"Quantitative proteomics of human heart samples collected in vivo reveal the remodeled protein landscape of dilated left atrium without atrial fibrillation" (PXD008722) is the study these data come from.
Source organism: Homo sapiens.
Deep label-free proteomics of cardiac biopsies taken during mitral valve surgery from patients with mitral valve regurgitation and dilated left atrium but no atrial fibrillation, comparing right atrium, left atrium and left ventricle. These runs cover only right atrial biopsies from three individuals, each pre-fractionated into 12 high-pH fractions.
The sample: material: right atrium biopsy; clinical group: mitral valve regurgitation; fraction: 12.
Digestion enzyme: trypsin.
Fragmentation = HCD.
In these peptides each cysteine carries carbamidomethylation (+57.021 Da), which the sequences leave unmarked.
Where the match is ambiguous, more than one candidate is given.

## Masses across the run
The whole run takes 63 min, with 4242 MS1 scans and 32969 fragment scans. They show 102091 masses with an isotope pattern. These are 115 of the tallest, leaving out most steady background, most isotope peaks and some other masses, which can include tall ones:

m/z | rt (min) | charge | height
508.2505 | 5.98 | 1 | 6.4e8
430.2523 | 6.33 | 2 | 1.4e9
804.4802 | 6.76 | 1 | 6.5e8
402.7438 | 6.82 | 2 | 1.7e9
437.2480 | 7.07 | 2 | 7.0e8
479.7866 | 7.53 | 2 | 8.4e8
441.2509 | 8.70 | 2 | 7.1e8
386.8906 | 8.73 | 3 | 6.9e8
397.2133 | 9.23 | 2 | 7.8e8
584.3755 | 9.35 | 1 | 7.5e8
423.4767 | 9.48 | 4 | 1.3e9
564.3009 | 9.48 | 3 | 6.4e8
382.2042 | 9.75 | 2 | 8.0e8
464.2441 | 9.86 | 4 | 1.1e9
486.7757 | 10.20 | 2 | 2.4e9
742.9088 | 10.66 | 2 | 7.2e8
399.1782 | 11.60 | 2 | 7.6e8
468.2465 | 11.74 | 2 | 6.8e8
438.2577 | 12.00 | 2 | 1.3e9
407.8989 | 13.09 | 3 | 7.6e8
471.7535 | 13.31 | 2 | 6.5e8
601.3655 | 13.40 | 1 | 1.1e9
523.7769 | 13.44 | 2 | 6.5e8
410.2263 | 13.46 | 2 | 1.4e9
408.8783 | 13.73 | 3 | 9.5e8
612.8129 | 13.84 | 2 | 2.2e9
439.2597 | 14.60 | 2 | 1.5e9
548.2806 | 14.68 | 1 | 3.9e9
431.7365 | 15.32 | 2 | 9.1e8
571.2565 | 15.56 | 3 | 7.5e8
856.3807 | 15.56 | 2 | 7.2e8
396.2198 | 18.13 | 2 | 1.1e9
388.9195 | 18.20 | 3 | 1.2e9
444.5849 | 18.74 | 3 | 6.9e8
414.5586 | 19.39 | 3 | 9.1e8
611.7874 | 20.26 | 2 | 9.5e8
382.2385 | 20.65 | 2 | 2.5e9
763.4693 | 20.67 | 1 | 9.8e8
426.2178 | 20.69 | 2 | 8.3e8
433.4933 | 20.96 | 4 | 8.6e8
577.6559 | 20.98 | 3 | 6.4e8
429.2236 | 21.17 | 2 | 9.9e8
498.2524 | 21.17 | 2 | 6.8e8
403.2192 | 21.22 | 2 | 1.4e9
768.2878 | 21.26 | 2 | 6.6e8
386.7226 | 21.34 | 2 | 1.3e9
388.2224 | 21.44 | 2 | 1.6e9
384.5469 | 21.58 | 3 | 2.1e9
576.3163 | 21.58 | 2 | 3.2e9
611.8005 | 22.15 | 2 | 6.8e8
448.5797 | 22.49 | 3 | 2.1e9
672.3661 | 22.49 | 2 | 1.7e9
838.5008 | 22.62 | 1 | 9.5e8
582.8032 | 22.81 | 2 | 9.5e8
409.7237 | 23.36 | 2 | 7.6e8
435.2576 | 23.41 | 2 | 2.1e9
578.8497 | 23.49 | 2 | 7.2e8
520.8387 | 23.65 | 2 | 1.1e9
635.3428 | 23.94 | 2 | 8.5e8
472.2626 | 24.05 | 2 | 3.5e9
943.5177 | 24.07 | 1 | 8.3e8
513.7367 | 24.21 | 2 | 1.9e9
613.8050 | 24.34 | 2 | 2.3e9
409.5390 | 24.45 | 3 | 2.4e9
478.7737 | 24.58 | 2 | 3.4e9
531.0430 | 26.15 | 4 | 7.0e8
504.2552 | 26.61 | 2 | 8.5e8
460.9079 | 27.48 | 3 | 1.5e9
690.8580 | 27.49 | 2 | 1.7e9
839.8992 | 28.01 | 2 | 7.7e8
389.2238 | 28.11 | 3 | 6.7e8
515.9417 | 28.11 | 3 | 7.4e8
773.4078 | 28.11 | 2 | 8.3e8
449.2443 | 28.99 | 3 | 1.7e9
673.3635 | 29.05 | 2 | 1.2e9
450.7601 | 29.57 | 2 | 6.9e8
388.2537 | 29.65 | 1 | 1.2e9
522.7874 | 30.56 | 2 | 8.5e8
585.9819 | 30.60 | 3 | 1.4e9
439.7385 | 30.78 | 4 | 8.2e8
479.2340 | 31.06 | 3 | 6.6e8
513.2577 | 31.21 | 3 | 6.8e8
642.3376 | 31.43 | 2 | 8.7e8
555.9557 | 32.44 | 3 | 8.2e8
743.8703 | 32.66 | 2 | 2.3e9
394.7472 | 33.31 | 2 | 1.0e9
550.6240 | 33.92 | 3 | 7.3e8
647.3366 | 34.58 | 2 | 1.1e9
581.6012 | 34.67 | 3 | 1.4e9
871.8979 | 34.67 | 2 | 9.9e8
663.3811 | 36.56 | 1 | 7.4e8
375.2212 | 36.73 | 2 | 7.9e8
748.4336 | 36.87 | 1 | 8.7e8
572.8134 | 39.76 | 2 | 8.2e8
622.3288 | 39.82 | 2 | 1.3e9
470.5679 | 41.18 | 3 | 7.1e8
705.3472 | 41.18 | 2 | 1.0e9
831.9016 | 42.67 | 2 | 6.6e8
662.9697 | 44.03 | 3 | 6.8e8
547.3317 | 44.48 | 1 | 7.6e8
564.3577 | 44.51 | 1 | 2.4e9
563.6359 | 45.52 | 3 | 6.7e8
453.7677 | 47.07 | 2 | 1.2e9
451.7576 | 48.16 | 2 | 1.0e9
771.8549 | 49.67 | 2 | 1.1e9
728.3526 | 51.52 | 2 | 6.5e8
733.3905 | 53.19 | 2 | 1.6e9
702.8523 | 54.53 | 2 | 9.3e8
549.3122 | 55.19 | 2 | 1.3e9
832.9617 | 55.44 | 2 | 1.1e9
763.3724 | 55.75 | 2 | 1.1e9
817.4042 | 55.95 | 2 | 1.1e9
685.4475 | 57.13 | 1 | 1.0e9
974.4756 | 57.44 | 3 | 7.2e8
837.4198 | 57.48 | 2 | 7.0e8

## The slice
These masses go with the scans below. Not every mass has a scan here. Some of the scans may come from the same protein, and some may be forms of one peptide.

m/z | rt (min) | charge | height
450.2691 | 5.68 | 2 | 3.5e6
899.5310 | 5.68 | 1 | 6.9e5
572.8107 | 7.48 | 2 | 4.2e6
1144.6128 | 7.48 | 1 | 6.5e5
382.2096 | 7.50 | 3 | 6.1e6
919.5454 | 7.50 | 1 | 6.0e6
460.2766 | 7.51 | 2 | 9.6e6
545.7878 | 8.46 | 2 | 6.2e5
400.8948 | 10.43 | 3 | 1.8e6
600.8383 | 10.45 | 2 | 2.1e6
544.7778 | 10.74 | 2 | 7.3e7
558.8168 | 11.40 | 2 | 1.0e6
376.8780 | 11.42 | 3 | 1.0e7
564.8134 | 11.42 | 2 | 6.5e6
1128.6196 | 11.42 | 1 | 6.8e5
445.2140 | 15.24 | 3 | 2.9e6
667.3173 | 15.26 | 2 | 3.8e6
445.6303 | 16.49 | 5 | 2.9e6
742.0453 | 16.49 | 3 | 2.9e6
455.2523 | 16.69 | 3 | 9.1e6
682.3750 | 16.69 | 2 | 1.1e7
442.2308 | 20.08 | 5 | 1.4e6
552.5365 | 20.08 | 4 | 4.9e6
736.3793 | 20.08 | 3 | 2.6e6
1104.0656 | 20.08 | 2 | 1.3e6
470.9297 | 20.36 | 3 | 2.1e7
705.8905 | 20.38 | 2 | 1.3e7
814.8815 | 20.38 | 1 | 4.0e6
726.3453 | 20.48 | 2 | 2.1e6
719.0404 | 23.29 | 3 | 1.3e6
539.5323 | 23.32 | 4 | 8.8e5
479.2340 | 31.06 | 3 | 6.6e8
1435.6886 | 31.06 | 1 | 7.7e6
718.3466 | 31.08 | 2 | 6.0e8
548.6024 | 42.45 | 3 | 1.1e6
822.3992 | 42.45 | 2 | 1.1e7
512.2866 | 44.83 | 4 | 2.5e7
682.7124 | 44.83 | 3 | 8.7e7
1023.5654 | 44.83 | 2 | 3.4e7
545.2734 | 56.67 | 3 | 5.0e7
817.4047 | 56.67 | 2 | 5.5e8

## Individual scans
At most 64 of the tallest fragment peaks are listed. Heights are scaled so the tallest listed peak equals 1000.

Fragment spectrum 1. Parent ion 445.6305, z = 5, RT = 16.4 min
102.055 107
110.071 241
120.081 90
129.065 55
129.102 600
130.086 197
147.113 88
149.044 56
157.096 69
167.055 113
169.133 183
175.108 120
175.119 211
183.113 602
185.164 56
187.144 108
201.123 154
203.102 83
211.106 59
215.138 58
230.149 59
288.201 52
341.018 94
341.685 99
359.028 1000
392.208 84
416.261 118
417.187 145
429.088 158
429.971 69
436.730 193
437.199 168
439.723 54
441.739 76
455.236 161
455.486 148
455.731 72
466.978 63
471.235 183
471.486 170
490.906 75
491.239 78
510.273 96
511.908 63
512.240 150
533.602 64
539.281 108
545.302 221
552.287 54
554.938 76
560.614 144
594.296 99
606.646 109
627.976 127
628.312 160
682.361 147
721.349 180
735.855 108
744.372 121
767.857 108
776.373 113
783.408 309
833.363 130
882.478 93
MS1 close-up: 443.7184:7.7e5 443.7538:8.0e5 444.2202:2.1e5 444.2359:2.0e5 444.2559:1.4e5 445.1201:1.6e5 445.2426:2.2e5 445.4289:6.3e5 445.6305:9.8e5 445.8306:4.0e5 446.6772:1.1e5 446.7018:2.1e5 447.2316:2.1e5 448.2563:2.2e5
Peak labels:
- y1, 175.119
- y2, 288.201
- y3, 416.261
- y4, 545.302
- y5, 682.361
- y5(2+), 341.685
- y6, 783.408
- y6(2+), 392.208
- y7, 882.478
- y7(2+), 441.739
- y8(2+), 510.273
- y12(2+), 776.373
- y13(3+), 560.614
- y14(3+), 594.296
- y15(3+), 627.976
- y12-CH4SO(2+), 744.372
- y12-NH3(2+), 767.857
- b2-H2O, 211.106
- a1, 102.055
- a2, 201.123
- Imm-H, 110.071
- y15(3+) 13C, 628.312
Best candidate: EVITTKQEQM[Oxidation]HVTHEQIR picked at isotope +1, probability 0.99
From: Titin (TTN, Q8WZ42)

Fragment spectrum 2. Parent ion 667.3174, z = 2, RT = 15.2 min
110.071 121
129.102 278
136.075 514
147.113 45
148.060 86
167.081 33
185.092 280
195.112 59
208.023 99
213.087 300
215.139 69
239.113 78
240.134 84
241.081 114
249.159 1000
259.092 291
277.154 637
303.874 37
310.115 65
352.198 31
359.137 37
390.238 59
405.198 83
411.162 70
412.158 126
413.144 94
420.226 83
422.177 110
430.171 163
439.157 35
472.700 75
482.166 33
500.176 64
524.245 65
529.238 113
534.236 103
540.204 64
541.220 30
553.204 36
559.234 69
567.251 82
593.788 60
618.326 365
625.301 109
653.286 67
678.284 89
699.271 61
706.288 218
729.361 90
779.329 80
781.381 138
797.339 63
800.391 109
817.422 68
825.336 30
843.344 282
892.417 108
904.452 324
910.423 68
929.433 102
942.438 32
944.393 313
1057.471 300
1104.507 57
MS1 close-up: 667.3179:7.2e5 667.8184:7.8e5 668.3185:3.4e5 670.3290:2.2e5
Peak labels:
- y1, 148.060
- y3, 405.198
- y4, 534.236
- y6, 706.288
- y7, 843.344
- y7(2+), 422.177
- y8, 944.393
- y8(2+), 472.700
- y9, 1057.471
- y9(2+), 529.238
- b2, 277.154
- b3, 390.238
- b7, 800.391
- b8, 929.433
- b10(2+), 593.788
- y2-H2O, 259.092
- y7-H2O, 825.336
- a2, 249.159
- int(IT), 215.139
- int(TH), 239.113
- int(HGD), 310.115
- int(ITH), 352.198
- int(THGD), 411.162
- int(HGDE), 439.157
- Imm-H, 110.071
- Imm-Y, 136.075
Best candidate: YIITHGDEKEE, probability 0.99
From: Myosin regulatory light chain 2, atrial isoform (MYL7, Q01449)

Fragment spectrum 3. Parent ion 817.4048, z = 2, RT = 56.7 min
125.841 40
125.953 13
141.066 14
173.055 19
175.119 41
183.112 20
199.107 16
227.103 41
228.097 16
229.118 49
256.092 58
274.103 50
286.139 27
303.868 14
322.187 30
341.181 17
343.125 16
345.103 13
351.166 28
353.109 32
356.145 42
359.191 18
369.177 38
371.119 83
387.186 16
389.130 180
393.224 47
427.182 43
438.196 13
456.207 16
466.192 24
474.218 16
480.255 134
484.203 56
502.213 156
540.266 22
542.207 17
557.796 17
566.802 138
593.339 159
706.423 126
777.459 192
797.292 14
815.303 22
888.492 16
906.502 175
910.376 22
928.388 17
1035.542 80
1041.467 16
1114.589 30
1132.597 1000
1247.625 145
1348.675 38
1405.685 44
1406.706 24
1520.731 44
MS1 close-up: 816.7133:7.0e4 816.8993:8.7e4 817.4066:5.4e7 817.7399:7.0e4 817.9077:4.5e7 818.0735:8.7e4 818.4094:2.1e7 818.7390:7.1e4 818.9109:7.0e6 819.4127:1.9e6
Peak labels:
- y1, 175.119
- y2, 322.187
- y3, 393.224
- y4, 480.255
- y5, 593.339
- y6, 706.423
- y7, 777.459
- y8, 906.502
- y9, 1035.542
- y10, 1132.597
- y10(2+), 566.802
- y11, 1247.625
- y12, 1348.675
- y13, 1405.685
- y14, 1520.731
- b2, 229.118
- b3, 286.139
- b4, 387.186
- b5, 502.213
- b9, 928.388
- b10, 1041.467
- y8-H2O, 888.492
- y10-H2O, 1114.589
- y10-H2O(2+), 557.796
- b4-H2O, 369.177
- b5-H2O, 484.203
- b9-H2O, 910.376
- a4, 359.191
- a5, 474.218
- int(N[Deamidated]G), 173.055
- int(PE-CO), 199.107
- int(PE), 227.103
- int(N[Deamidated]GT-H2O), 256.092
- int(N[Deamidated]GT), 274.103
- int(PEE), 356.145
- int(N[Deamidated]GTD), 389.130
- int(PEEA), 427.182
- int(PEEAI), 540.266
Best candidate: LN[Deamidated]GTDPEEAILSAFR, probability 0.99
From: Myosin regulatory light chain 2, atrial isoform (MYL7, Q01449)

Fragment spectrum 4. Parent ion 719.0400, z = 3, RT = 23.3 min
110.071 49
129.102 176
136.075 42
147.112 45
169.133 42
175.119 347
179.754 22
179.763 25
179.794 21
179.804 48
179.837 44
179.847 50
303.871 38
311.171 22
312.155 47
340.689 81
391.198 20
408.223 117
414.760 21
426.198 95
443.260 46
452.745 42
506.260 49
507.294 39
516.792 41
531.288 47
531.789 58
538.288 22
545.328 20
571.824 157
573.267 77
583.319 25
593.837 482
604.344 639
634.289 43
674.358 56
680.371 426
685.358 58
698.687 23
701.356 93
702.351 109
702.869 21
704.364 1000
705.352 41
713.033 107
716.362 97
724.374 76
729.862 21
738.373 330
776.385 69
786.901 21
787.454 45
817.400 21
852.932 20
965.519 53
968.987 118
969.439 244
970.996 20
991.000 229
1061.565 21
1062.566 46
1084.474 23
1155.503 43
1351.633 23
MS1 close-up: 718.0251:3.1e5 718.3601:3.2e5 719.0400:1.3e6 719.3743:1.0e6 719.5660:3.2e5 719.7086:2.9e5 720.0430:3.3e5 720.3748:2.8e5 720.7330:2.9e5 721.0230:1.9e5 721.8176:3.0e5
Peak labels:
- y1, 175.119
- y5, 583.319
- y6, 680.371
- y6(2+), 340.689
- y8, 969.439
- y9, 1084.474
- y10, 1155.503
- y12, 1351.633
- y18(3+), 685.358
- b11(2+), 593.837
- b13(2+), 738.373
- b14(2+), 786.901
- b18(2+), 991.000
- b7-NH3, 787.454
- b13-NH3(2+), 729.862
- precursor-H2O(3+), 713.033
- int(PVD), 312.155
- int(PPPVD), 506.260
Best candidate: TPPRRPVPVADCEPPPVDR, probability 0.90
From: GRB2-associated-binding protein 1 (GAB1, Q13480)

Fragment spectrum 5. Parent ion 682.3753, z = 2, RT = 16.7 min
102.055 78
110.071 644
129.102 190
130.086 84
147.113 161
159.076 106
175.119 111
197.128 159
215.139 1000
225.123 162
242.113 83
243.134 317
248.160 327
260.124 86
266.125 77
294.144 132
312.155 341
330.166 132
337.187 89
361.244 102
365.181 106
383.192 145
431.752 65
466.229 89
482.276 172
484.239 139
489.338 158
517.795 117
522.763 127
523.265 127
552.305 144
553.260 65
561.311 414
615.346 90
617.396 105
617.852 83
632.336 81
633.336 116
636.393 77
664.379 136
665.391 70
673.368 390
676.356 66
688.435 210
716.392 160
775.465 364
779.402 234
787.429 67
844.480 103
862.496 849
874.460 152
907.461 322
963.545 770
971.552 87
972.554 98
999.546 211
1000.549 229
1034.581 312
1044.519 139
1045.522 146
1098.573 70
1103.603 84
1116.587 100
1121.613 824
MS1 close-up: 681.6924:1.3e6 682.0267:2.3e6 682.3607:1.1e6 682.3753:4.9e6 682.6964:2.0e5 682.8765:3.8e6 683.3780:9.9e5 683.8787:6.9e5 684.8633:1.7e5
Peak labels:
- y1, 147.113
- y2, 248.160
- y3, 361.244
- y4, 489.338
- y5, 617.396
- y6, 688.435
- y7, 775.465
- y8, 862.496
- y8(2+), 431.752
- y9, 963.545
- y9(2+), 482.276
- y10, 1034.581
- y10(2+), 517.795
- y11, 1121.613
- y11(2+), 561.311
- y12(2+), 617.852
- b2, 243.134
- b3, 330.166
- b11, 1116.587
- y1-H2O, 129.102
- y1-NH3, 130.086
- y8-H2O, 844.480
- y11-H2O, 1103.603
- y11-H2O(2+), 552.305
- b2-H2O, 225.123
- b3-H2O, 312.155
- b4-H2O, 383.192
- b5-H2O, 484.239
- b11-H2O, 1098.573
- a1, 102.055
- a2, 215.139
- precursor-H2O(2+), 673.368
- int(SA), 159.076
- int(SAT-H2O), 242.113
- int(SAT), 260.124
Best candidate: ELSATSSAQKITK, probability 0.99
From: Titin (TTN, Q8WZ42)
Probable second peptide in the scan: RHTGVIPTHHQFITNER (3+), giving y1 175.119, y5 632.336, y6 779.402, y7 907.461, b9 999.546, y8 1044.519

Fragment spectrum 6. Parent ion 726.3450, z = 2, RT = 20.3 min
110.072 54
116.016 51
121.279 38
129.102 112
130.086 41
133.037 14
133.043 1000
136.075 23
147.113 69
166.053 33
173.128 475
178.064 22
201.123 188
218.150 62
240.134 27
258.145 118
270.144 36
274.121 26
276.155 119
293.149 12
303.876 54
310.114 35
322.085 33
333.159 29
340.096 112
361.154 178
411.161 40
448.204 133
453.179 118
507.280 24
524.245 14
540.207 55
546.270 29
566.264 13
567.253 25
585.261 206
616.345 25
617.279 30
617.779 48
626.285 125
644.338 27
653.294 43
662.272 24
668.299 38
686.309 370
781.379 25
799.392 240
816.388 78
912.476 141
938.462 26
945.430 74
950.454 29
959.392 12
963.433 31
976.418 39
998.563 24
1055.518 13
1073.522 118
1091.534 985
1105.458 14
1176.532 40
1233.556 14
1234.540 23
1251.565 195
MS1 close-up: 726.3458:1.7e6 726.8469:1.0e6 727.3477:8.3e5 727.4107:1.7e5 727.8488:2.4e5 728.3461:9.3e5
Peak labels: -
Best candidate: no peptide assigned

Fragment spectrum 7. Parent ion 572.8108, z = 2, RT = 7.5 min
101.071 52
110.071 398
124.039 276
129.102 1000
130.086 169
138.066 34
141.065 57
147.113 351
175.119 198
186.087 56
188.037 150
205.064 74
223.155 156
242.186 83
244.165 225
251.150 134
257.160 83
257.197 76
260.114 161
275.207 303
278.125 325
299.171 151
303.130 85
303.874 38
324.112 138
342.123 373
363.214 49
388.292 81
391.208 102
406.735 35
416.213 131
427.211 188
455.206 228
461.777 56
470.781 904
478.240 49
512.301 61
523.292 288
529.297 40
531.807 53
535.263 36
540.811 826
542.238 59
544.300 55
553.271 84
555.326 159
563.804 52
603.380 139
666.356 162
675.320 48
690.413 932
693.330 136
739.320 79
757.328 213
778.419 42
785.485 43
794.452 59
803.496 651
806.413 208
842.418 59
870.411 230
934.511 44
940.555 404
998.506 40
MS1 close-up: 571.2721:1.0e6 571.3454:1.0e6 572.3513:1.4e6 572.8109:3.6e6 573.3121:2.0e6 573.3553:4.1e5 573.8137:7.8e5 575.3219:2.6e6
Peak labels:
- y1, 147.113
- y2, 275.207
- y3, 388.292
- y5, 603.380
- y6, 690.413
- y7, 803.496
- y8, 940.555
- y8(2+), 470.781
- y9(2+), 544.300
- b2, 205.064
- b3, 342.123
- b4, 455.206
- b5, 542.238
- b7, 757.328
- b8, 870.411
- b9, 998.506
- y1-H2O, 129.102
- y1-NH3, 130.086
- y2-H2O, 257.197
- y7-H2O, 785.485
- y8-H2O(2+), 461.777
- y9-CH4SO(2+), 512.301
- b2-CH4SO, 141.065
- b3-CH4SO, 278.125
- b3-H2O, 324.112
- b4-CH4SO, 391.208
- b5-CH4SO, 478.240
- b7-CH4SO, 693.330
- b7-H2O, 739.320
- b8-CH4SO, 806.413
- b9-CH4SO, 934.511
- a4, 427.211
- a8, 842.418
- precursor-CH4SO(2+), 540.811
- precursor-H2O(2+), 563.804
- int(HI-CO), 223.155
- int(IK), 242.186
- int(HI), 251.150
- int(SSQ), 303.130
- int(ISSQ), 416.213
- Imm-Q, 101.071
- Imm-H, 110.071
Best candidate: GM[Oxidation]HISSQIKK, probability 0.99
From: Titin (TTN, Q8WZ42)

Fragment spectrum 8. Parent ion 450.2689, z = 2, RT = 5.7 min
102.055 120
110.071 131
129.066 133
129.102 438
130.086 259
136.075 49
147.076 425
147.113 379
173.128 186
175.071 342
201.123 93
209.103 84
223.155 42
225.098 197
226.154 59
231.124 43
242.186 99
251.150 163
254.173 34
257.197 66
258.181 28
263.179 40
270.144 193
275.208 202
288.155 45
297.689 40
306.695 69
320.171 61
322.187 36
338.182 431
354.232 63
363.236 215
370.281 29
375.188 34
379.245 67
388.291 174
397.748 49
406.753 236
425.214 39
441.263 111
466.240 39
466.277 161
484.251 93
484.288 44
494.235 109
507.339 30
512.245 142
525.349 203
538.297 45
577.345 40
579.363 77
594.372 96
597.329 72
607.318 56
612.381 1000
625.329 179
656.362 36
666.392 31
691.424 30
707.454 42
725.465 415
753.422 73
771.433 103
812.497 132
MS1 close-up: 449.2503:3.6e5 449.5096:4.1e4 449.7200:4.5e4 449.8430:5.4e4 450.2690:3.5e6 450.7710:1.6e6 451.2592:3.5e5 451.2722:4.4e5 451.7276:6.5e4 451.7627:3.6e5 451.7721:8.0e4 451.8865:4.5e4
Peak labels:
- y1, 147.113
- y2, 275.208
- y3, 388.291
- y4, 525.349
- y4(2+), 263.179
- y5, 612.381
- y5(2+), 306.695
- y6, 725.465
- y6(2+), 363.236
- y7, 812.497
- y7(2+), 406.753
- b2, 175.071
- b3, 288.155
- b4, 375.188
- b5, 512.245
- b6, 625.329
- b7, 753.422
- y1-H2O, 129.102
- y1-NH3, 130.086
- y2-H2O, 257.197
- y2-NH3, 258.181
- y3-H2O, 370.281
- y4-H2O, 507.339
- y5-H2O, 594.372
- y5-H2O(2+), 297.689
- y6-H2O, 707.454
- y6-H2O(2+), 354.232
- y7-H2O(2+), 397.748
- b3-H2O, 270.144
- b5-H2O, 494.235
- b6-H2O, 607.318
- a2, 147.076
- a5, 484.251
- precursor-H2O(2+), 441.263
- int(SI-CO), 173.128
- int(SI), 201.123
- int(HL-CO), 223.155
- int(SH), 225.098
- int(LK), 242.186
- int(HL), 251.150
- int(ISH-H2O), 320.171
- int(ISH), 338.182
- int(HLK), 379.245
- int(SISH), 425.214
- int(SHLK), 466.277
- Imm-H, 110.071
Best candidate: SSISHLKK, probability 0.99
From: a variant or close relative of Titin (TTN, Q8WZ42)

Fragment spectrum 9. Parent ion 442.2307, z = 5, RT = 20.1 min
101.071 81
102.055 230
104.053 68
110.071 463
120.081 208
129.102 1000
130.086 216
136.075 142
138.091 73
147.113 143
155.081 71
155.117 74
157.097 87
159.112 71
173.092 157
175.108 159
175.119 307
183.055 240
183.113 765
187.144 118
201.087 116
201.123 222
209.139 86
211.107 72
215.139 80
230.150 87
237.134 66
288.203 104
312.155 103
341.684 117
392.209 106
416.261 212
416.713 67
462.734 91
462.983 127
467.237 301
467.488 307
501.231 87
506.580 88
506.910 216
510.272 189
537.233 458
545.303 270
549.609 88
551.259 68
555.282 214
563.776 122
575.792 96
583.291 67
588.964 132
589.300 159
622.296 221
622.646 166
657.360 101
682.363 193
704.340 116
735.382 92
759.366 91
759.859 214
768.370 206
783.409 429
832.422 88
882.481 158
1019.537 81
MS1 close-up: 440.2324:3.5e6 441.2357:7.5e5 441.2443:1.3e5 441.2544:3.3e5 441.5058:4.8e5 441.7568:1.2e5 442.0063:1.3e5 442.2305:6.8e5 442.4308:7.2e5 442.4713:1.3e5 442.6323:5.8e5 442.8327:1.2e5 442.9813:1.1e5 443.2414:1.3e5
Peak labels:
- y1, 175.119
- y2, 288.203
- y3, 416.261
- y4, 545.303
- y5, 682.363
- y5(2+), 341.684
- y6, 783.409
- y6(2+), 392.209
- y7, 882.481
- y8, 1019.537
- y8(2+), 510.272
- y9(2+), 575.792
- y11(2+), 704.340
- y12(2+), 768.370
- y13(2+), 832.422
- y13(3+), 555.282
- y14(3+), 588.964
- y15(3+), 622.646
- y12-H2O(2+), 759.366
- y12-NH3(2+), 759.859
- b2-H2O, 211.107
- a1, 102.055
- a2, 201.123
- int(IT-CO), 187.144
- int(HV-CO), 209.139
- int(IT), 215.139
- int(TK), 230.150
- int(HV), 237.134
- Imm-Q, 101.071
- Imm-M, 104.053
- Imm-H, 110.071
- y14(3+) 13C, 589.300
Best candidate: EVITTKQEQMHVTHEQIR, probability 0.99
From: Titin (TTN, Q8WZ42)

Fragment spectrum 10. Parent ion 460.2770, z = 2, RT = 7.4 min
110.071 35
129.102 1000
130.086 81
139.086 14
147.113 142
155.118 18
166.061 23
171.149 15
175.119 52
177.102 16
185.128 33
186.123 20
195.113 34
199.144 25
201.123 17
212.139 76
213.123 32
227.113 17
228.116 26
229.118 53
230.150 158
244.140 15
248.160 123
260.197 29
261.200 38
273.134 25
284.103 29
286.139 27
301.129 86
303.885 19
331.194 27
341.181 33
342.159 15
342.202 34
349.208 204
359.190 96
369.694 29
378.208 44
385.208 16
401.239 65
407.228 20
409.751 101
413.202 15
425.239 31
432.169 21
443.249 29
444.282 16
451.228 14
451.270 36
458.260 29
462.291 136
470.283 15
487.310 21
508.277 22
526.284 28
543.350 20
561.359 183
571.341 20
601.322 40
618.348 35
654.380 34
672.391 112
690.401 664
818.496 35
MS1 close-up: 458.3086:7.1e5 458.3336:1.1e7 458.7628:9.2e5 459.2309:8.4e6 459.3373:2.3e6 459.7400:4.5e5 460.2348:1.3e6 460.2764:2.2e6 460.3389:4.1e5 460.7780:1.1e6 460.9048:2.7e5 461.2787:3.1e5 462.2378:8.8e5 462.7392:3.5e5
Peak labels:
- y1, 147.113
- y2, 248.160
- y3, 349.208
- y4, 462.291
- y5, 561.359
- y6, 690.401
- y7, 818.496
- y7(2+), 409.751
- b2, 230.150
- b3, 359.190
- b4, 458.260
- b5, 571.341
- b6, 672.391
- y1-H2O, 129.102
- y1-NH3, 130.086
- y4-H2O, 444.282
- y5-H2O, 543.350
- y7-NH3(2+), 401.239
- b2-H2O, 212.139
- b2-NH3, 213.123
- b3-H2O, 341.181
- b6-H2O, 654.380
- a3, 331.194
- precursor-H2O(2+), 451.270
- int(EV-CO), 201.123
- int(EV), 229.118
- int(EVI), 342.202
- int(EVIT), 443.249
Best candidate: TKEVITTK, probability 0.99
From: Titin (TTN, Q8WZ42)

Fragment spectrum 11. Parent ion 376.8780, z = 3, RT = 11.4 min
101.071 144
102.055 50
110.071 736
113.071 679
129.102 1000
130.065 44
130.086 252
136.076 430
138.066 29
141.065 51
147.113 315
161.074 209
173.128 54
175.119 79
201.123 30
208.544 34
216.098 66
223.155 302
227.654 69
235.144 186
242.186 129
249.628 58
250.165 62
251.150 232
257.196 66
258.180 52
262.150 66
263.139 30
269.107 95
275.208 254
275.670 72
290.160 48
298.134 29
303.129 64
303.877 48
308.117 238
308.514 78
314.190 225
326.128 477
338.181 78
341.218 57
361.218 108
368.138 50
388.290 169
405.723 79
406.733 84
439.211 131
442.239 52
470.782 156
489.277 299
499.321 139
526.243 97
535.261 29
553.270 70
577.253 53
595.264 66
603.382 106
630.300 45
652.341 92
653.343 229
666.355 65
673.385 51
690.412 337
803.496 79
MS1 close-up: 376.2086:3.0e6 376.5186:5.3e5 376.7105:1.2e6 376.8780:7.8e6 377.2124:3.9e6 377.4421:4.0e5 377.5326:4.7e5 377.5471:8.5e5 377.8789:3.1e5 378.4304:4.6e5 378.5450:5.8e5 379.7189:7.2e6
Compared with scan 7, this peptide measures about 15.99 Da lighter. Recurring here: that scan's y1, y2, y3, y5, y6, y7 and y8(2+). Shifted by that mass: that scan's b3 to 326.128, b4 to 439.211, b5 to 526.243.
Peak labels:
- y1, 147.113
- y2, 275.208
- y3, 388.290
- y5, 603.382
- y6, 690.412
- y7, 803.496
- y8(2+), 470.782
- y8(3+), 314.190
- b3, 326.128
- b4, 439.211
- b5, 526.243
- y1-H2O, 129.102
- y1-NH3, 130.086
- y2-H2O, 257.196
- y2-NH3, 258.180
- y4-NH3, 499.321
- y4-NH3(2+), 250.165
- y6-NH3, 673.385
- b3-H2O, 308.117
- b6-H2O, 595.264
- a2, 161.074
- a3, 298.134
- int(IS-CO), 173.128
- int(IS), 201.123
- int(SQ), 216.098
- int(HI-CO), 223.155
- int(IK), 242.186
- int(HI), 251.150
- int(MH), 269.107
- int(SSQ), 303.129
- int(HIS), 338.181
- Imm-Q, 101.071
- Imm-H, 110.071
Best candidate: GMHISSQIKK, probability 0.99
From: Titin (TTN, Q8WZ42)

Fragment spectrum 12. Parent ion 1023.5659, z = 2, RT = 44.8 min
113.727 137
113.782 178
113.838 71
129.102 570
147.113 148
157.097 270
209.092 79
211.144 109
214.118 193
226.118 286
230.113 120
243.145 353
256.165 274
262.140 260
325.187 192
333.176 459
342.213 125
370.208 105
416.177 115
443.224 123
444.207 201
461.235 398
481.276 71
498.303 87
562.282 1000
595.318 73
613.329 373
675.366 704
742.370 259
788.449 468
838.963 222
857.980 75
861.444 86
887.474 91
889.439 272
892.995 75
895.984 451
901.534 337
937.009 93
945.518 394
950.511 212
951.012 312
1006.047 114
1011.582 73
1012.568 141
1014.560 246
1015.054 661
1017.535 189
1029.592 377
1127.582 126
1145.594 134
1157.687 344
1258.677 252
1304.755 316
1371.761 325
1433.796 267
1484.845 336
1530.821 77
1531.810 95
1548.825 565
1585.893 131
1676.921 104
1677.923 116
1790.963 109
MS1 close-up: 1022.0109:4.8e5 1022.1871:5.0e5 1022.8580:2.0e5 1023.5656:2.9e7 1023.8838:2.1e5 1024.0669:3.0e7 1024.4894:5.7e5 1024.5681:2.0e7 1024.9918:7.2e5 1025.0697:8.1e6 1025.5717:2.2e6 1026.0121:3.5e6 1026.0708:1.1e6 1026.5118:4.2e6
Peak labels:
- y1, 147.113
- y2, 262.140
- y3, 333.176
- y4, 461.235
- y5, 562.282
- y6, 675.366
- y7, 788.449
- y8, 901.534
- y9, 1029.592
- y10, 1157.687
- y11, 1304.755
- y12, 1433.796
- y13, 1548.825
- y14, 1676.921
- y14(2+), 838.963
- y15, 1790.963
- y15(2+), 895.984
- y16(2+), 945.518
- b2, 157.097
- b3, 256.165
- b4, 370.208
- b5, 498.303
- b6, 613.329
- b7, 742.370
- b8, 889.439
- b9, 1017.535
- b10, 1145.594
- b11, 1258.677
- b12, 1371.761
- b13, 1484.845
- b14, 1585.893
- b16(2+), 892.995
- b17(2+), 950.511
- y4-H2O, 443.224
- y4-NH3, 444.207
- y9-H2O, 1011.582
- y9-NH3, 1012.568
- y13-H2O, 1530.821
- y13-NH3, 1531.810
- y15-NH3(2+), 887.474
- y16-NH3(2+), 937.009
- b5-NH3, 481.276
- b6-H2O, 595.318
- b10-H2O, 1127.582
- a2, 129.102
- a4, 342.213
- a8, 861.444
- precursor-H2O(2+), 1014.560
- precursor-NH3(2+), 1015.054
- int(VN), 214.118
- int(TQ), 230.113
- int(NK), 243.145
- int(TQAD), 416.177
- b17(2+) 13C, 951.012
- y14 13C, 1677.923
Best candidate: GVVNKDEFKQLLLTQADK, probability 0.99
From: Myosin regulatory light chain 2, atrial isoform (MYL7, Q01449)

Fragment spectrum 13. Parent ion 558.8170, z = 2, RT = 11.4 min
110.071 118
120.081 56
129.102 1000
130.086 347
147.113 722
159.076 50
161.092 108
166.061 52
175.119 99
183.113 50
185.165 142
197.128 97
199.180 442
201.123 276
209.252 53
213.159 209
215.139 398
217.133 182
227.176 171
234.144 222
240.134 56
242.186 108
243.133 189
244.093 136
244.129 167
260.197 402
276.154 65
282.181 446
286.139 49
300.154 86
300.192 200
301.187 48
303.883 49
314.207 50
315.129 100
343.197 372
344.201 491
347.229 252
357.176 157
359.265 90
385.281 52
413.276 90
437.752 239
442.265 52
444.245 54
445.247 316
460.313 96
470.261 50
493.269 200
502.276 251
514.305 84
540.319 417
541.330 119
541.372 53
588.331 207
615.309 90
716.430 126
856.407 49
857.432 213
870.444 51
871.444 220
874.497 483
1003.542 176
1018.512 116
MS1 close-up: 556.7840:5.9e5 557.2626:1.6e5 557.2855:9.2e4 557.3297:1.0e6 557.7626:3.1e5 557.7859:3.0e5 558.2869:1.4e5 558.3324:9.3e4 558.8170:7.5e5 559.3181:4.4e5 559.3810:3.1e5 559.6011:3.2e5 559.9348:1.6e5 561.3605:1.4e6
Peak labels:
- y1, 147.113
- y2, 260.197
- y6, 588.331
- y7, 716.430
- y9, 874.497
- y9(2+), 437.752
- y10, 1003.542
- y10(2+), 502.276
- b2, 243.133
- b3, 300.154
- b9, 857.432
- y1-H2O, 129.102
- y1-NH3, 130.086
- y2-H2O, 242.186
- y3-NH3, 314.207
- y10-H2O(2+), 493.269
- a2, 215.139
Best candidate: IEGTKGEAALK, probability 0.99
From: Titin (TTN, Q8WZ42)

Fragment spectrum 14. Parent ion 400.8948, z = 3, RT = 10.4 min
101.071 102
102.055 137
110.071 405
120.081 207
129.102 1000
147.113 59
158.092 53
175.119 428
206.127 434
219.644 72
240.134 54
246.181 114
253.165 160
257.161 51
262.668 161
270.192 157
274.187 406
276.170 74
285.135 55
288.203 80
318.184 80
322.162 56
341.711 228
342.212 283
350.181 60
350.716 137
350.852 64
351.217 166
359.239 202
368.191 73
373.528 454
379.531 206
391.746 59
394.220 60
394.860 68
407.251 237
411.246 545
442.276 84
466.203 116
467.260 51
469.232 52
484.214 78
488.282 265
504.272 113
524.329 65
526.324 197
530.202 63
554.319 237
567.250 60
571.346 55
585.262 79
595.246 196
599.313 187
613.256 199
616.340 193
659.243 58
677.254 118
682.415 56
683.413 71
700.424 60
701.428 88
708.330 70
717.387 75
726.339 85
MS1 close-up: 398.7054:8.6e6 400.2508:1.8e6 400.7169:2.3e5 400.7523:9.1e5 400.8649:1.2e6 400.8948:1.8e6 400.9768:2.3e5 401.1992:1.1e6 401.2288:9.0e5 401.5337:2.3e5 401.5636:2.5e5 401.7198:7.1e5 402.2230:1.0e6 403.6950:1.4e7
Peak labels:
- y1, 175.119
- y2, 288.203
- y3, 359.239
- y4, 488.282
- y5, 616.340
- y6, 717.387
- b2, 257.161
- y1-NH3, 158.092
- y2-H2O, 270.192
- y3-NH3, 342.212
- y5-NH3, 599.313
- b2-NH3, 240.134
- b2-H2O(2+), 120.081
- b3-NH3, 368.191
- b4-NH3, 467.260
- a1, 101.071
- Imm-E, 102.055
Best candidate: QKQVTQEAIR, probability 0.99
From: Titin (TTN, Q8WZ42)

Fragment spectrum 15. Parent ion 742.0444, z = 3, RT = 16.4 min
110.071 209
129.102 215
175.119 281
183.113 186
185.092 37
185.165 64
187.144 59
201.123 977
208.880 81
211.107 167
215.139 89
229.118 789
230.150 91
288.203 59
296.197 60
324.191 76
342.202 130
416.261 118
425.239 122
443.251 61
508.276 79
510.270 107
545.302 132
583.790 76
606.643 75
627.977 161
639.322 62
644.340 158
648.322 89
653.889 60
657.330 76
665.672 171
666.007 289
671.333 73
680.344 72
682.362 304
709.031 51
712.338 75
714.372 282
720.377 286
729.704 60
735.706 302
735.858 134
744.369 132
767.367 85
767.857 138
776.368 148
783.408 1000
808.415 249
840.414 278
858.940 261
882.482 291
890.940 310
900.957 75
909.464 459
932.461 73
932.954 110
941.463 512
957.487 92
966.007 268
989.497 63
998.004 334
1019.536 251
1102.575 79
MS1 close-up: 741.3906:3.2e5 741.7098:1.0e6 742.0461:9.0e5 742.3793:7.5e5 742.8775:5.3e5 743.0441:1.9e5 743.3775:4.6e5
Peak labels:
- y1, 175.119
- y2, 288.203
- y3, 416.261
- y4, 545.302
- y5, 682.362
- y6, 783.408
- y7, 882.482
- y8, 1019.536
- y8(2+), 510.270
- y9(2+), 583.790
- y11(2+), 712.338
- y12(2+), 776.368
- y13(2+), 840.414
- y14(2+), 890.940
- y15(2+), 941.463
- y15(3+), 627.977
- y16(2+), 998.004
- y16(3+), 665.672
- b2, 229.118
- b3, 342.202
- b4, 443.251
- y9-CH4SO, 1102.575
- y11-CH4SO(2+), 680.344
- y12-CH4SO(2+), 744.369
- y12-H2O(2+), 767.367
- y12-NH3(2+), 767.857
- y13-CH4SO(2+), 808.415
- y14-CH4SO(2+), 858.940
- y15-CH4SO(2+), 909.464
- y15-H2O(2+), 932.461
- y15-NH3(2+), 932.954
- y16-CH4SO(2+), 966.007
- y16-NH3(2+), 989.497
- b2-H2O, 211.107
- b3-H2O, 324.191
- b4-H2O, 425.239
- a2, 201.123
- precursor-CH4SO(3+), 720.377
- precursor-H2O(3+), 735.706
- int(IT-CO), 187.144
- int(IT), 215.139
- int(TK), 230.150
- Imm-H, 110.071
- y16(3+) 13C, 666.007
Best candidate: EVITTKQEQM[Oxidation]HVTHEQIR picked at isotope +1, probability 0.99
From: Titin (TTN, Q8WZ42)

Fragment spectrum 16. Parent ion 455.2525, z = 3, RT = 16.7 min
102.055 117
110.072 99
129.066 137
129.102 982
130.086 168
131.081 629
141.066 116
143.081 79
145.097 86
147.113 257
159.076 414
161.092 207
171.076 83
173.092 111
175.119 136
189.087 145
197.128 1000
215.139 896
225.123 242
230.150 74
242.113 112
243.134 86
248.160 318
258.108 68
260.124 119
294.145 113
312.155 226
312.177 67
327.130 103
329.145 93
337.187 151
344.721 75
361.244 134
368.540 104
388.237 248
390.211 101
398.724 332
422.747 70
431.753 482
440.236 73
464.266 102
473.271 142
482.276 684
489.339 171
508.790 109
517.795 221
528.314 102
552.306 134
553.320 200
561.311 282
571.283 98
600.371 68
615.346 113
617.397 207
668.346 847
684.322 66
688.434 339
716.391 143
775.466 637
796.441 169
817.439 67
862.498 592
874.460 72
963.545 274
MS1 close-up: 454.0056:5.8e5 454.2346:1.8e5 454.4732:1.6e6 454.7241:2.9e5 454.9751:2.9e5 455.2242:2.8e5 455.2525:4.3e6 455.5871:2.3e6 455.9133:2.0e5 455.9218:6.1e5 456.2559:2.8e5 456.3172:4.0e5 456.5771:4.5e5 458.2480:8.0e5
The same neutral mass as scan 5, in a different charge state and at about the same time. Shared peaks include that scan's y6, y7, y8, y8(2+), y9, y9(2+), y10(2+) and y11(2+).
Peak labels:
- y1, 147.113
- y2, 248.160
- y3, 361.244
- y4, 489.339
- y5, 617.397
- y6, 688.434
- y6(2+), 344.721
- y7, 775.466
- y7(2+), 388.237
- y8, 862.498
- y8(2+), 431.753
- y9, 963.545
- y9(2+), 482.276
- y10(2+), 517.795
- y11(2+), 561.311
- b2, 243.134
- y1-H2O, 129.102
- y1-NH3, 130.086
- y2-H2O, 230.150
- y5-NH3, 600.371
- y8-H2O(2+), 422.747
- y9-H2O(2+), 473.271
- y10-H2O(2+), 508.790
- y11-H2O(2+), 552.306
- b2-H2O, 225.123
- b3-H2O, 312.155
- a1, 102.055
- a2, 215.139
- int(SA-CO), 131.081
- int(SA-H2O), 141.066
- int(AT-CO), 145.097
- int(SA), 159.076
- int(TS-CO), 161.092
- int(TS-H2O), 171.076
- int(AT), 173.092
- int(TS), 189.087
- int(SAT-H2O), 242.113
- int(SAT), 260.124
Best candidate: ELSATSSAQKITK, probability 0.99
From: Titin (TTN, Q8WZ42)

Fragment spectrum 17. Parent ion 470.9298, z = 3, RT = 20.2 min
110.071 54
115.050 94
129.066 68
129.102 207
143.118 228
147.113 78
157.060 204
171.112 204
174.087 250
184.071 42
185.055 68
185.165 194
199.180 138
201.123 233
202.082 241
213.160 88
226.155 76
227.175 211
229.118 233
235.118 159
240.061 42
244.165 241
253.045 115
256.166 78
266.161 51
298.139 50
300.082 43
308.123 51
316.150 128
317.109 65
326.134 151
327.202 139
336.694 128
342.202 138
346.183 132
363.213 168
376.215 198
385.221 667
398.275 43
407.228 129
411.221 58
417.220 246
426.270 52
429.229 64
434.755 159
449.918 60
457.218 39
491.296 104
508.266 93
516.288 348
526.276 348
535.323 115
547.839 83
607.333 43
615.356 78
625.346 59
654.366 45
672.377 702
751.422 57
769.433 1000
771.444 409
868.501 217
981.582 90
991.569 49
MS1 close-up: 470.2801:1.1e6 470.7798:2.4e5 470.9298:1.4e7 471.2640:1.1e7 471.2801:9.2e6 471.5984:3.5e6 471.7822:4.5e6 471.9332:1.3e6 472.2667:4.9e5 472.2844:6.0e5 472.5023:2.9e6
Peak labels:
- y1, 147.113
- y2, 244.165
- y3, 407.228
- y4, 535.323
- y5, 672.377
- y5(2+), 336.694
- y6, 769.433
- y6(2+), 385.221
- y7, 868.501
- y7(2+), 434.755
- y8, 981.582
- y8(2+), 491.296
- y9(2+), 547.839
- b2, 202.082
- b3, 317.109
- y1-H2O, 129.102
- y2-H2O, 226.155
- b2-H2O, 184.071
- b2-NH3, 185.055
- b3-NH3, 300.082
- a2, 174.087
- int(IV-CO), 185.165
- int(II-CO), 199.180
- int(DI-CO), 201.123
- int(IV), 213.160
- int(II), 227.175
- int(DI), 229.118
- int(PH), 235.118
- int(HK), 266.161
- int(SDI-H2O), 298.139
- int(SDI), 316.150
- int(DII), 342.202
- int(PHK), 363.213
- int(PHKY), 526.276
- Imm-H, 110.071
Best candidate: NSDIIVPHKYPK, probability 0.99
From: Titin (TTN, Q8WZ42)
Probable second peptide in the scan: AVVGVVAGGGR (2+), giving b2 171.112, b4 327.202, y4 346.183, y5 417.220, b5 426.270, y6 516.288, y7 615.356, y9 771.444

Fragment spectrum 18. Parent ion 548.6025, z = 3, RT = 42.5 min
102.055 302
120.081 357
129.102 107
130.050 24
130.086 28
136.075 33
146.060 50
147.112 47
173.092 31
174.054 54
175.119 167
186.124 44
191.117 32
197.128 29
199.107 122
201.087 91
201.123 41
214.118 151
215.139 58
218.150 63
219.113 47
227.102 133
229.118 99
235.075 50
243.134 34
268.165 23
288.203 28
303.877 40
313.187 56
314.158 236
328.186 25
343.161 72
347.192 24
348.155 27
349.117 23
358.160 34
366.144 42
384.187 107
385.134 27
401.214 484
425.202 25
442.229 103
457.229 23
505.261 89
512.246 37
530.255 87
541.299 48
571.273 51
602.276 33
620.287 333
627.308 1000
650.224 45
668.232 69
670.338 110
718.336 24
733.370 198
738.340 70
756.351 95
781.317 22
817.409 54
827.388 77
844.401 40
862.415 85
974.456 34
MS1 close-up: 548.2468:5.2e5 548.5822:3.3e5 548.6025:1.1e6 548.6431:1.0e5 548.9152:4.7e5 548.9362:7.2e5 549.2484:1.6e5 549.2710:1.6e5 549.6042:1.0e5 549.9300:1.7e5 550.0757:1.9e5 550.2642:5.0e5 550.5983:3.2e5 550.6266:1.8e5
Peak labels:
- y1, 175.119
- y3, 401.214
- y4, 530.255
- y5, 627.308
- y5(2+), 314.158
- y6, 756.351
- y7, 827.388
- y8, 974.456
- b2, 214.118
- b3, 313.187
- b4, 442.229
- b5, 541.299
- b6, 670.338
- b7, 817.409
- y3-NH3, 384.187
- y4-H2O, 512.246
- y6-H2O, 738.340
- b4-NH3, 425.202
- a2, 186.124
- int(AE-CO), 173.092
- int(FA-CO), 191.117
- int(EP-CO), 199.107
- int(AE), 201.087
- int(VE-CO), 201.123
- int(FA), 219.113
- int(EP), 227.102
- int(VE), 229.118
- int(VEV), 328.186
- int(NVE), 343.161
- int(EFA), 348.155
- int(EVE), 358.160
- int(VEVE), 457.229
- Imm-E, 102.055
- Imm-F, 120.081
Best candidate: VNVEVEFAEPEPER, probability 0.99
From: Titin (TTN, Q8WZ42)

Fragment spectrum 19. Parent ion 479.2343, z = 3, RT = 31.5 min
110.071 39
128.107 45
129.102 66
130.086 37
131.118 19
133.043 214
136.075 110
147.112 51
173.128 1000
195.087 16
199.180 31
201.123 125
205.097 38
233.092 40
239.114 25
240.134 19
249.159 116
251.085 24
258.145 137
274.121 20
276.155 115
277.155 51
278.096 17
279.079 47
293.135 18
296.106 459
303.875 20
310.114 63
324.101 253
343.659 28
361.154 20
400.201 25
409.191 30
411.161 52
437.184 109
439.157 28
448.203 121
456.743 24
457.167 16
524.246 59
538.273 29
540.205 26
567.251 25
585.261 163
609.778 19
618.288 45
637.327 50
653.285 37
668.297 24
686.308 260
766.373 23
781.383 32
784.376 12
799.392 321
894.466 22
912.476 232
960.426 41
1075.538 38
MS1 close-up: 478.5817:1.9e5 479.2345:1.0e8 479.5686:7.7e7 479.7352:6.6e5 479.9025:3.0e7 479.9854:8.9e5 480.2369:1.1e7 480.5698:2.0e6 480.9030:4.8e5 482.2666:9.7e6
Peak labels:
- y1, 147.112
- y2, 276.155
- y4, 448.203
- y5, 585.261
- y5(2+), 293.135
- y6, 686.308
- y6(2+), 343.659
- y7, 799.392
- y7(2+), 400.201
- y8, 912.476
- y8(2+), 456.743
- y9, 1075.538
- y9(2+), 538.273
- y10(2+), 618.288
- b2, 201.123
- b3, 361.154
- y1-H2O, 129.102
- y1-NH3, 130.086
- y2-H2O, 258.145
- y5-H2O, 567.251
- y6-H2O, 668.297
- y7-H2O, 781.383
- y8-H2O, 894.466
- y10-NH3(2+), 609.778
- a2, 173.128
- int(HG), 195.087
- int(TH), 239.114
- int(YI-CO), 249.159
- int(LC), 274.121
- int(YI), 277.155
- int(CY-CO), 296.106
- int(HGD), 310.114
- int(CY), 324.101
- int(THGD), 411.161
- int(LCY), 437.184
- int(HGDE), 439.157
- Imm-H, 110.071
- Imm-C(cam), 133.043
- Imm-Y, 136.075
Best candidate: SLCYIITHGDEK, probability 0.99
From: Myosin regulatory light chain 2, atrial isoform (MYL7, Q01449)

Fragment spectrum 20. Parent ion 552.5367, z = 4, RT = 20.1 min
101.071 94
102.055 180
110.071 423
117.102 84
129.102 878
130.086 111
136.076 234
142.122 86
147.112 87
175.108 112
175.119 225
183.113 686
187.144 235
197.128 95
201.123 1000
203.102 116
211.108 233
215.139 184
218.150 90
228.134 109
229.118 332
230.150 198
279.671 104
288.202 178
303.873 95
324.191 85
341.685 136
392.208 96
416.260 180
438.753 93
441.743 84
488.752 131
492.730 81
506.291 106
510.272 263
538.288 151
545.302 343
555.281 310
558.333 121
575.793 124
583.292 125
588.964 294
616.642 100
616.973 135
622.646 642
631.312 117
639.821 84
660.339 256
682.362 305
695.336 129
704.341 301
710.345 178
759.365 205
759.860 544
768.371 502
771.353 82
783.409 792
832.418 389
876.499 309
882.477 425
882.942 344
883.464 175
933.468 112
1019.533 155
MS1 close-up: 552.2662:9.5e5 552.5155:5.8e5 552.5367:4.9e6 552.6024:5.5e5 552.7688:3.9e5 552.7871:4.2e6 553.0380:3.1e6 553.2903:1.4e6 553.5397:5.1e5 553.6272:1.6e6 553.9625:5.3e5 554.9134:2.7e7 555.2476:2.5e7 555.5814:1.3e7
The same neutral mass as scan 9, in a different charge state and at about the same time. Shared peaks include scan 9's y8(2+), y9(2+), y11(2+), y12(2+), y13(2+), y13(3+), y14(3+) and y15(3+).
Peak labels:
- y1, 175.119
- y2, 288.202
- y3, 416.260
- y4, 545.302
- y5, 682.362
- y5(2+), 341.685
- y6, 783.409
- y6(2+), 392.208
- y7, 882.477
- y7(2+), 441.743
- y8, 1019.533
- y8(2+), 510.272
- y9(2+), 575.793
- y10(2+), 639.821
- y11(2+), 704.341
- y12(2+), 768.371
- y13(2+), 832.418
- y13(3+), 555.281
- y14(2+), 882.942
- y14(3+), 588.964
- y15(2+), 933.468
- y15(3+), 622.646
- y16(3+), 660.339
- b2, 229.118
- y10-NH3(2+), 631.312
- y11-H2O(2+), 695.336
- y12-H2O(2+), 759.365
- y12-NH3(2+), 759.860
- b2-H2O, 211.108
- b3-H2O, 324.191
- a1, 102.055
- a2, 201.123
- int(TT-CO), 175.108
- int(IT-CO), 187.144
- int(IT-H2O), 197.128
- int(TT), 203.102
- int(IT), 215.139
- int(TK), 230.150
- Imm-Q, 101.071
- Imm-H, 110.071
Best candidate: EVITTKQEQMHVTHEQIR, probability 0.99
From: Titin (TTN, Q8WZ42)

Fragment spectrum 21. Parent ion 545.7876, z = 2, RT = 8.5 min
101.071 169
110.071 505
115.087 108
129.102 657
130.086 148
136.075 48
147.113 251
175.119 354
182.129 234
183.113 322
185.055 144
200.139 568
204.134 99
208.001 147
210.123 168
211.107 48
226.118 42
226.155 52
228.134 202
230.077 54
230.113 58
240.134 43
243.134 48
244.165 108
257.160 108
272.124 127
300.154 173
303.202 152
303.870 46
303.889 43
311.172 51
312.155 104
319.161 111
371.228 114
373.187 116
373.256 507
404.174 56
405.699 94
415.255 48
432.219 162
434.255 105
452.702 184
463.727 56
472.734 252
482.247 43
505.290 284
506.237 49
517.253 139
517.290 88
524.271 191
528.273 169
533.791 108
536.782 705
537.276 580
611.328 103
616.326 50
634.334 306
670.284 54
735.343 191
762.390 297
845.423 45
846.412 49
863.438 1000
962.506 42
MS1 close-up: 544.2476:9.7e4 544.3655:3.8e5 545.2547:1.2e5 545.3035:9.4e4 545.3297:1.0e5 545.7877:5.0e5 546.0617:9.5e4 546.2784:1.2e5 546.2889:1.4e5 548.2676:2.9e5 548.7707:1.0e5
Peak labels:
- y1, 147.113
- y3, 434.255
- y4, 505.290
- y5, 634.334
- y6, 762.390
- y7, 863.438
- y7(2+), 432.219
- y8, 962.506
- b2, 228.134
- b8(2+), 472.734
- y1-H2O, 129.102
- y1-NH3, 130.086
- y5-H2O, 616.326
- y6-NH3(2+), 373.187
- y7-H2O, 845.423
- y7-NH3, 846.412
- b2-H2O, 210.123
- b2-NH3, 211.107
- b3-H2O, 311.172
- b3-NH3, 312.155
- b8-H2O(2+), 463.727
- a1, 101.071
- a2, 200.139
- precursor-H2O(2+), 536.782
- precursor-NH3(2+), 537.276
- int(TQ), 230.113
Best candidate: QVTQEAMRK, probability 0.99
From: a variant or close relative of Titin (TTN, Q8WZ42)

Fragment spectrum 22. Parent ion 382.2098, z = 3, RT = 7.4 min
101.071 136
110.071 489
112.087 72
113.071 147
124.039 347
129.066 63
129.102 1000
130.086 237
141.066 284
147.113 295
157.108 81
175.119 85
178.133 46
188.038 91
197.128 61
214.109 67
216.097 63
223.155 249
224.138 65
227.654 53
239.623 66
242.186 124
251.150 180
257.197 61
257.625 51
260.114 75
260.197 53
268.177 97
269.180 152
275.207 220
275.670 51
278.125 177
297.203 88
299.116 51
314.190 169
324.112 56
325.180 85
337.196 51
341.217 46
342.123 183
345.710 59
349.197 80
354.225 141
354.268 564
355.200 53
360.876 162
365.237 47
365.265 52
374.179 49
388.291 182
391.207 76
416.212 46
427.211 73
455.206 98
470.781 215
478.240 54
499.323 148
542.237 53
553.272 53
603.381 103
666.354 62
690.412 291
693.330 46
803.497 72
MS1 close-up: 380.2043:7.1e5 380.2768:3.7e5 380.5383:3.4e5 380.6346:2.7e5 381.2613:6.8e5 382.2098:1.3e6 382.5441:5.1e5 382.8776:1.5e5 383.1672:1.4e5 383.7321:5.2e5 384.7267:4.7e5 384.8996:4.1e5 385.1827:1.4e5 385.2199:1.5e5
The same neutral mass as scan 7, at another charge and at about the same time. The peaks in common include that scan's b5, y1, y2, y3, y5, y6, y7 and y8(2+).
Peak labels:
- y1, 147.113
- y2, 275.207
- y3, 388.291
- y5, 603.381
- y6, 690.412
- y6(2+), 345.710
- y7, 803.497
- y8(2+), 470.781
- y8(3+), 314.190
- b3, 342.123
- b4, 455.206
- b5, 542.237
- y1-H2O, 129.102
- y1-NH3, 130.086
- y2-H2O, 257.197
- y4-NH3, 499.323
- y6-NH3(2+), 337.196
- b2-CH4SO, 141.066
- b3-CH4SO, 278.125
- b3-H2O, 324.112
- b4-CH4SO, 391.207
- b5-CH4SO, 478.240
- b7-CH4SO, 693.330
- a4, 427.211
- precursor-CH4SO(3+), 360.876
- int(ISSQ), 416.212
- Imm-Q, 101.071
- Imm-H, 110.071
Best candidate: GM[Oxidation]HISSQIKK, probability 0.99
From: Titin (TTN, Q8WZ42)

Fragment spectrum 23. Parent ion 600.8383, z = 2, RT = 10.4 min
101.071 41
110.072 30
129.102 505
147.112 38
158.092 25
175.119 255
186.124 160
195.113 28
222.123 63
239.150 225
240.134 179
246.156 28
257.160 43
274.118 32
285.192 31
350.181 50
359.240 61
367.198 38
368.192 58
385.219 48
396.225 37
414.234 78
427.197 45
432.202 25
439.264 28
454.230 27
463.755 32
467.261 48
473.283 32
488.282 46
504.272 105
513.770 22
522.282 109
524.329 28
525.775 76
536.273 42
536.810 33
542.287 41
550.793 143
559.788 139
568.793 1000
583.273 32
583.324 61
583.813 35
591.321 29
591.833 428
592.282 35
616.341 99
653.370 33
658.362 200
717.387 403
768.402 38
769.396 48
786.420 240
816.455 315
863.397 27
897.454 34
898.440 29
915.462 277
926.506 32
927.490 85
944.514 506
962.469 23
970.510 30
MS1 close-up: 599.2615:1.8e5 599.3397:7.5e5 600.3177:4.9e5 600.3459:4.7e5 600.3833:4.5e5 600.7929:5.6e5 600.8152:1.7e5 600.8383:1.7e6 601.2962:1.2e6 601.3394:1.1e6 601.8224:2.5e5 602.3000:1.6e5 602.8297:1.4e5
Same neutral mass as scan 14, at another charge and at about the same time. Shared peaks include that scan's b2, y1, y3, y4, y5 and y6.
Peak labels:
- y1, 175.119
- y3, 359.240
- y4, 488.282
- y5, 616.341
- y6, 717.387
- y7, 816.455
- y8, 944.514
- y9(2+), 536.810
- b2, 257.160
- b3, 385.219
- y1-NH3, 158.092
- y8-H2O, 926.506
- y8-NH3, 927.490
- y8-H2O(2+), 463.755
- b2-H2O, 239.150
- b2-NH3, 240.134
- b3-NH3, 368.192
- b4-NH3, 467.261
- a1, 101.071
- precursor-H2O(2+), 591.833
Best candidate: QKQVTQEAIR, probability 0.99
From: Titin (TTN, Q8WZ42)

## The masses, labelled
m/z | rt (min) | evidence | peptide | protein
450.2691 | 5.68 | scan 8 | SSISHLKK | a variant or close relative of TTN
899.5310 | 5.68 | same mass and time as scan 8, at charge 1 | SSISHLKK | a variant or close relative of TTN
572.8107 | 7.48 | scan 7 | GM[Oxidation]HISSQIKK | TTN
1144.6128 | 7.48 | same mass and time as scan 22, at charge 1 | GM[Oxidation]HISSQIKK | TTN
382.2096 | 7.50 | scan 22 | GM[Oxidation]HISSQIKK | TTN
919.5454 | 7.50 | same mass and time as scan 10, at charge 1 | TKEVITTK | TTN
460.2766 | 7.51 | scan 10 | TKEVITTK | TTN
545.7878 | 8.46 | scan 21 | QVTQEAMRK | a variant or close relative of TTN
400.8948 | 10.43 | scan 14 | QKQVTQEAIR | TTN
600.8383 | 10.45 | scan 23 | QKQVTQEAIR | TTN
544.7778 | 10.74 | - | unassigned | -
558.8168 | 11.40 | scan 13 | IEGTKGEAALK | TTN
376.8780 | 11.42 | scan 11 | GMHISSQIKK | TTN
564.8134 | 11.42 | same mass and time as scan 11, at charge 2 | GMHISSQIKK | TTN
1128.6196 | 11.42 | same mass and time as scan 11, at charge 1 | GMHISSQIKK | TTN
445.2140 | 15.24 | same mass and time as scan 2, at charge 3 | YIITHGDEKEE | MYL7
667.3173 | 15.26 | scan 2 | YIITHGDEKEE | MYL7
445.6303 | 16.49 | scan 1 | EVITTKQEQM[Oxidation]HVTHEQIR picked at isotope +1 | TTN
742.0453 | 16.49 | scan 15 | EVITTKQEQM[Oxidation]HVTHEQIR picked at isotope +1 | TTN
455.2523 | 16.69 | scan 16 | ELSATSSAQKITK | TTN
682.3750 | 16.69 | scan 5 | ELSATSSAQKITK | TTN
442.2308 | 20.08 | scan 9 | EVITTKQEQMHVTHEQIR | TTN
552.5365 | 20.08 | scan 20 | EVITTKQEQMHVTHEQIR | TTN
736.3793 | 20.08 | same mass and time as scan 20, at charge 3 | EVITTKQEQMHVTHEQIR | TTN
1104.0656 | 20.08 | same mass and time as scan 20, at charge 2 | EVITTKQEQMHVTHEQIR | TTN
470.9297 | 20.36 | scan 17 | NSDIIVPHKYPK | TTN
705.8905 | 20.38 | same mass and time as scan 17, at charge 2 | NSDIIVPHKYPK | TTN
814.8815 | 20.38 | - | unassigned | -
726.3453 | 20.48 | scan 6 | unassigned | -
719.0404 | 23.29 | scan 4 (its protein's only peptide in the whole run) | TPPRRPVPVADCEPPPVDR | GAB1 (rests on one peptide)
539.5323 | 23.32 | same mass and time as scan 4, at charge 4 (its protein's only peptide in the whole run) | TPPRRPVPVADCEPPPVDR | GAB1 (rests on one peptide)
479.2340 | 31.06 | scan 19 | SLCYIITHGDEK | MYL7
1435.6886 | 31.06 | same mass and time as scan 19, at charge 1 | SLCYIITHGDEK | MYL7
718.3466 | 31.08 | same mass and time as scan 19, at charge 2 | SLCYIITHGDEK | MYL7
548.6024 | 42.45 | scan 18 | VNVEVEFAEPEPER | TTN
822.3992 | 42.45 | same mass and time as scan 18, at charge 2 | VNVEVEFAEPEPER | TTN
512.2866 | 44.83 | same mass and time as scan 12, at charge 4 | GVVNKDEFKQLLLTQADK | MYL7
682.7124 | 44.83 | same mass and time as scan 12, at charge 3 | GVVNKDEFKQLLLTQADK | MYL7
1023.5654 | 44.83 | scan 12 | GVVNKDEFKQLLLTQADK | MYL7
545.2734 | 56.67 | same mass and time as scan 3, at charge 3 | LN[Deamidated]GTDPEEAILSAFR | MYL7
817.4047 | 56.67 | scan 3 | LN[Deamidated]GTDPEEAILSAFR | MYL7

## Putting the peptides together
- Scans 1, 5, 7, 8, 9, 10, 11, 13, 14, 15, 16, 17, 18, 20, 21, 22 and 23: 10 peptides of Titin (TTN, Q8WZ42) or of its close relatives.
- Scans 2, 3, 12 and 19: 4 peptides of Myosin regulatory light chain 2, atrial isoform (MYL7, Q01449). These scans cover residues 98-112, 120-137 and 162-175 of its 175 residues.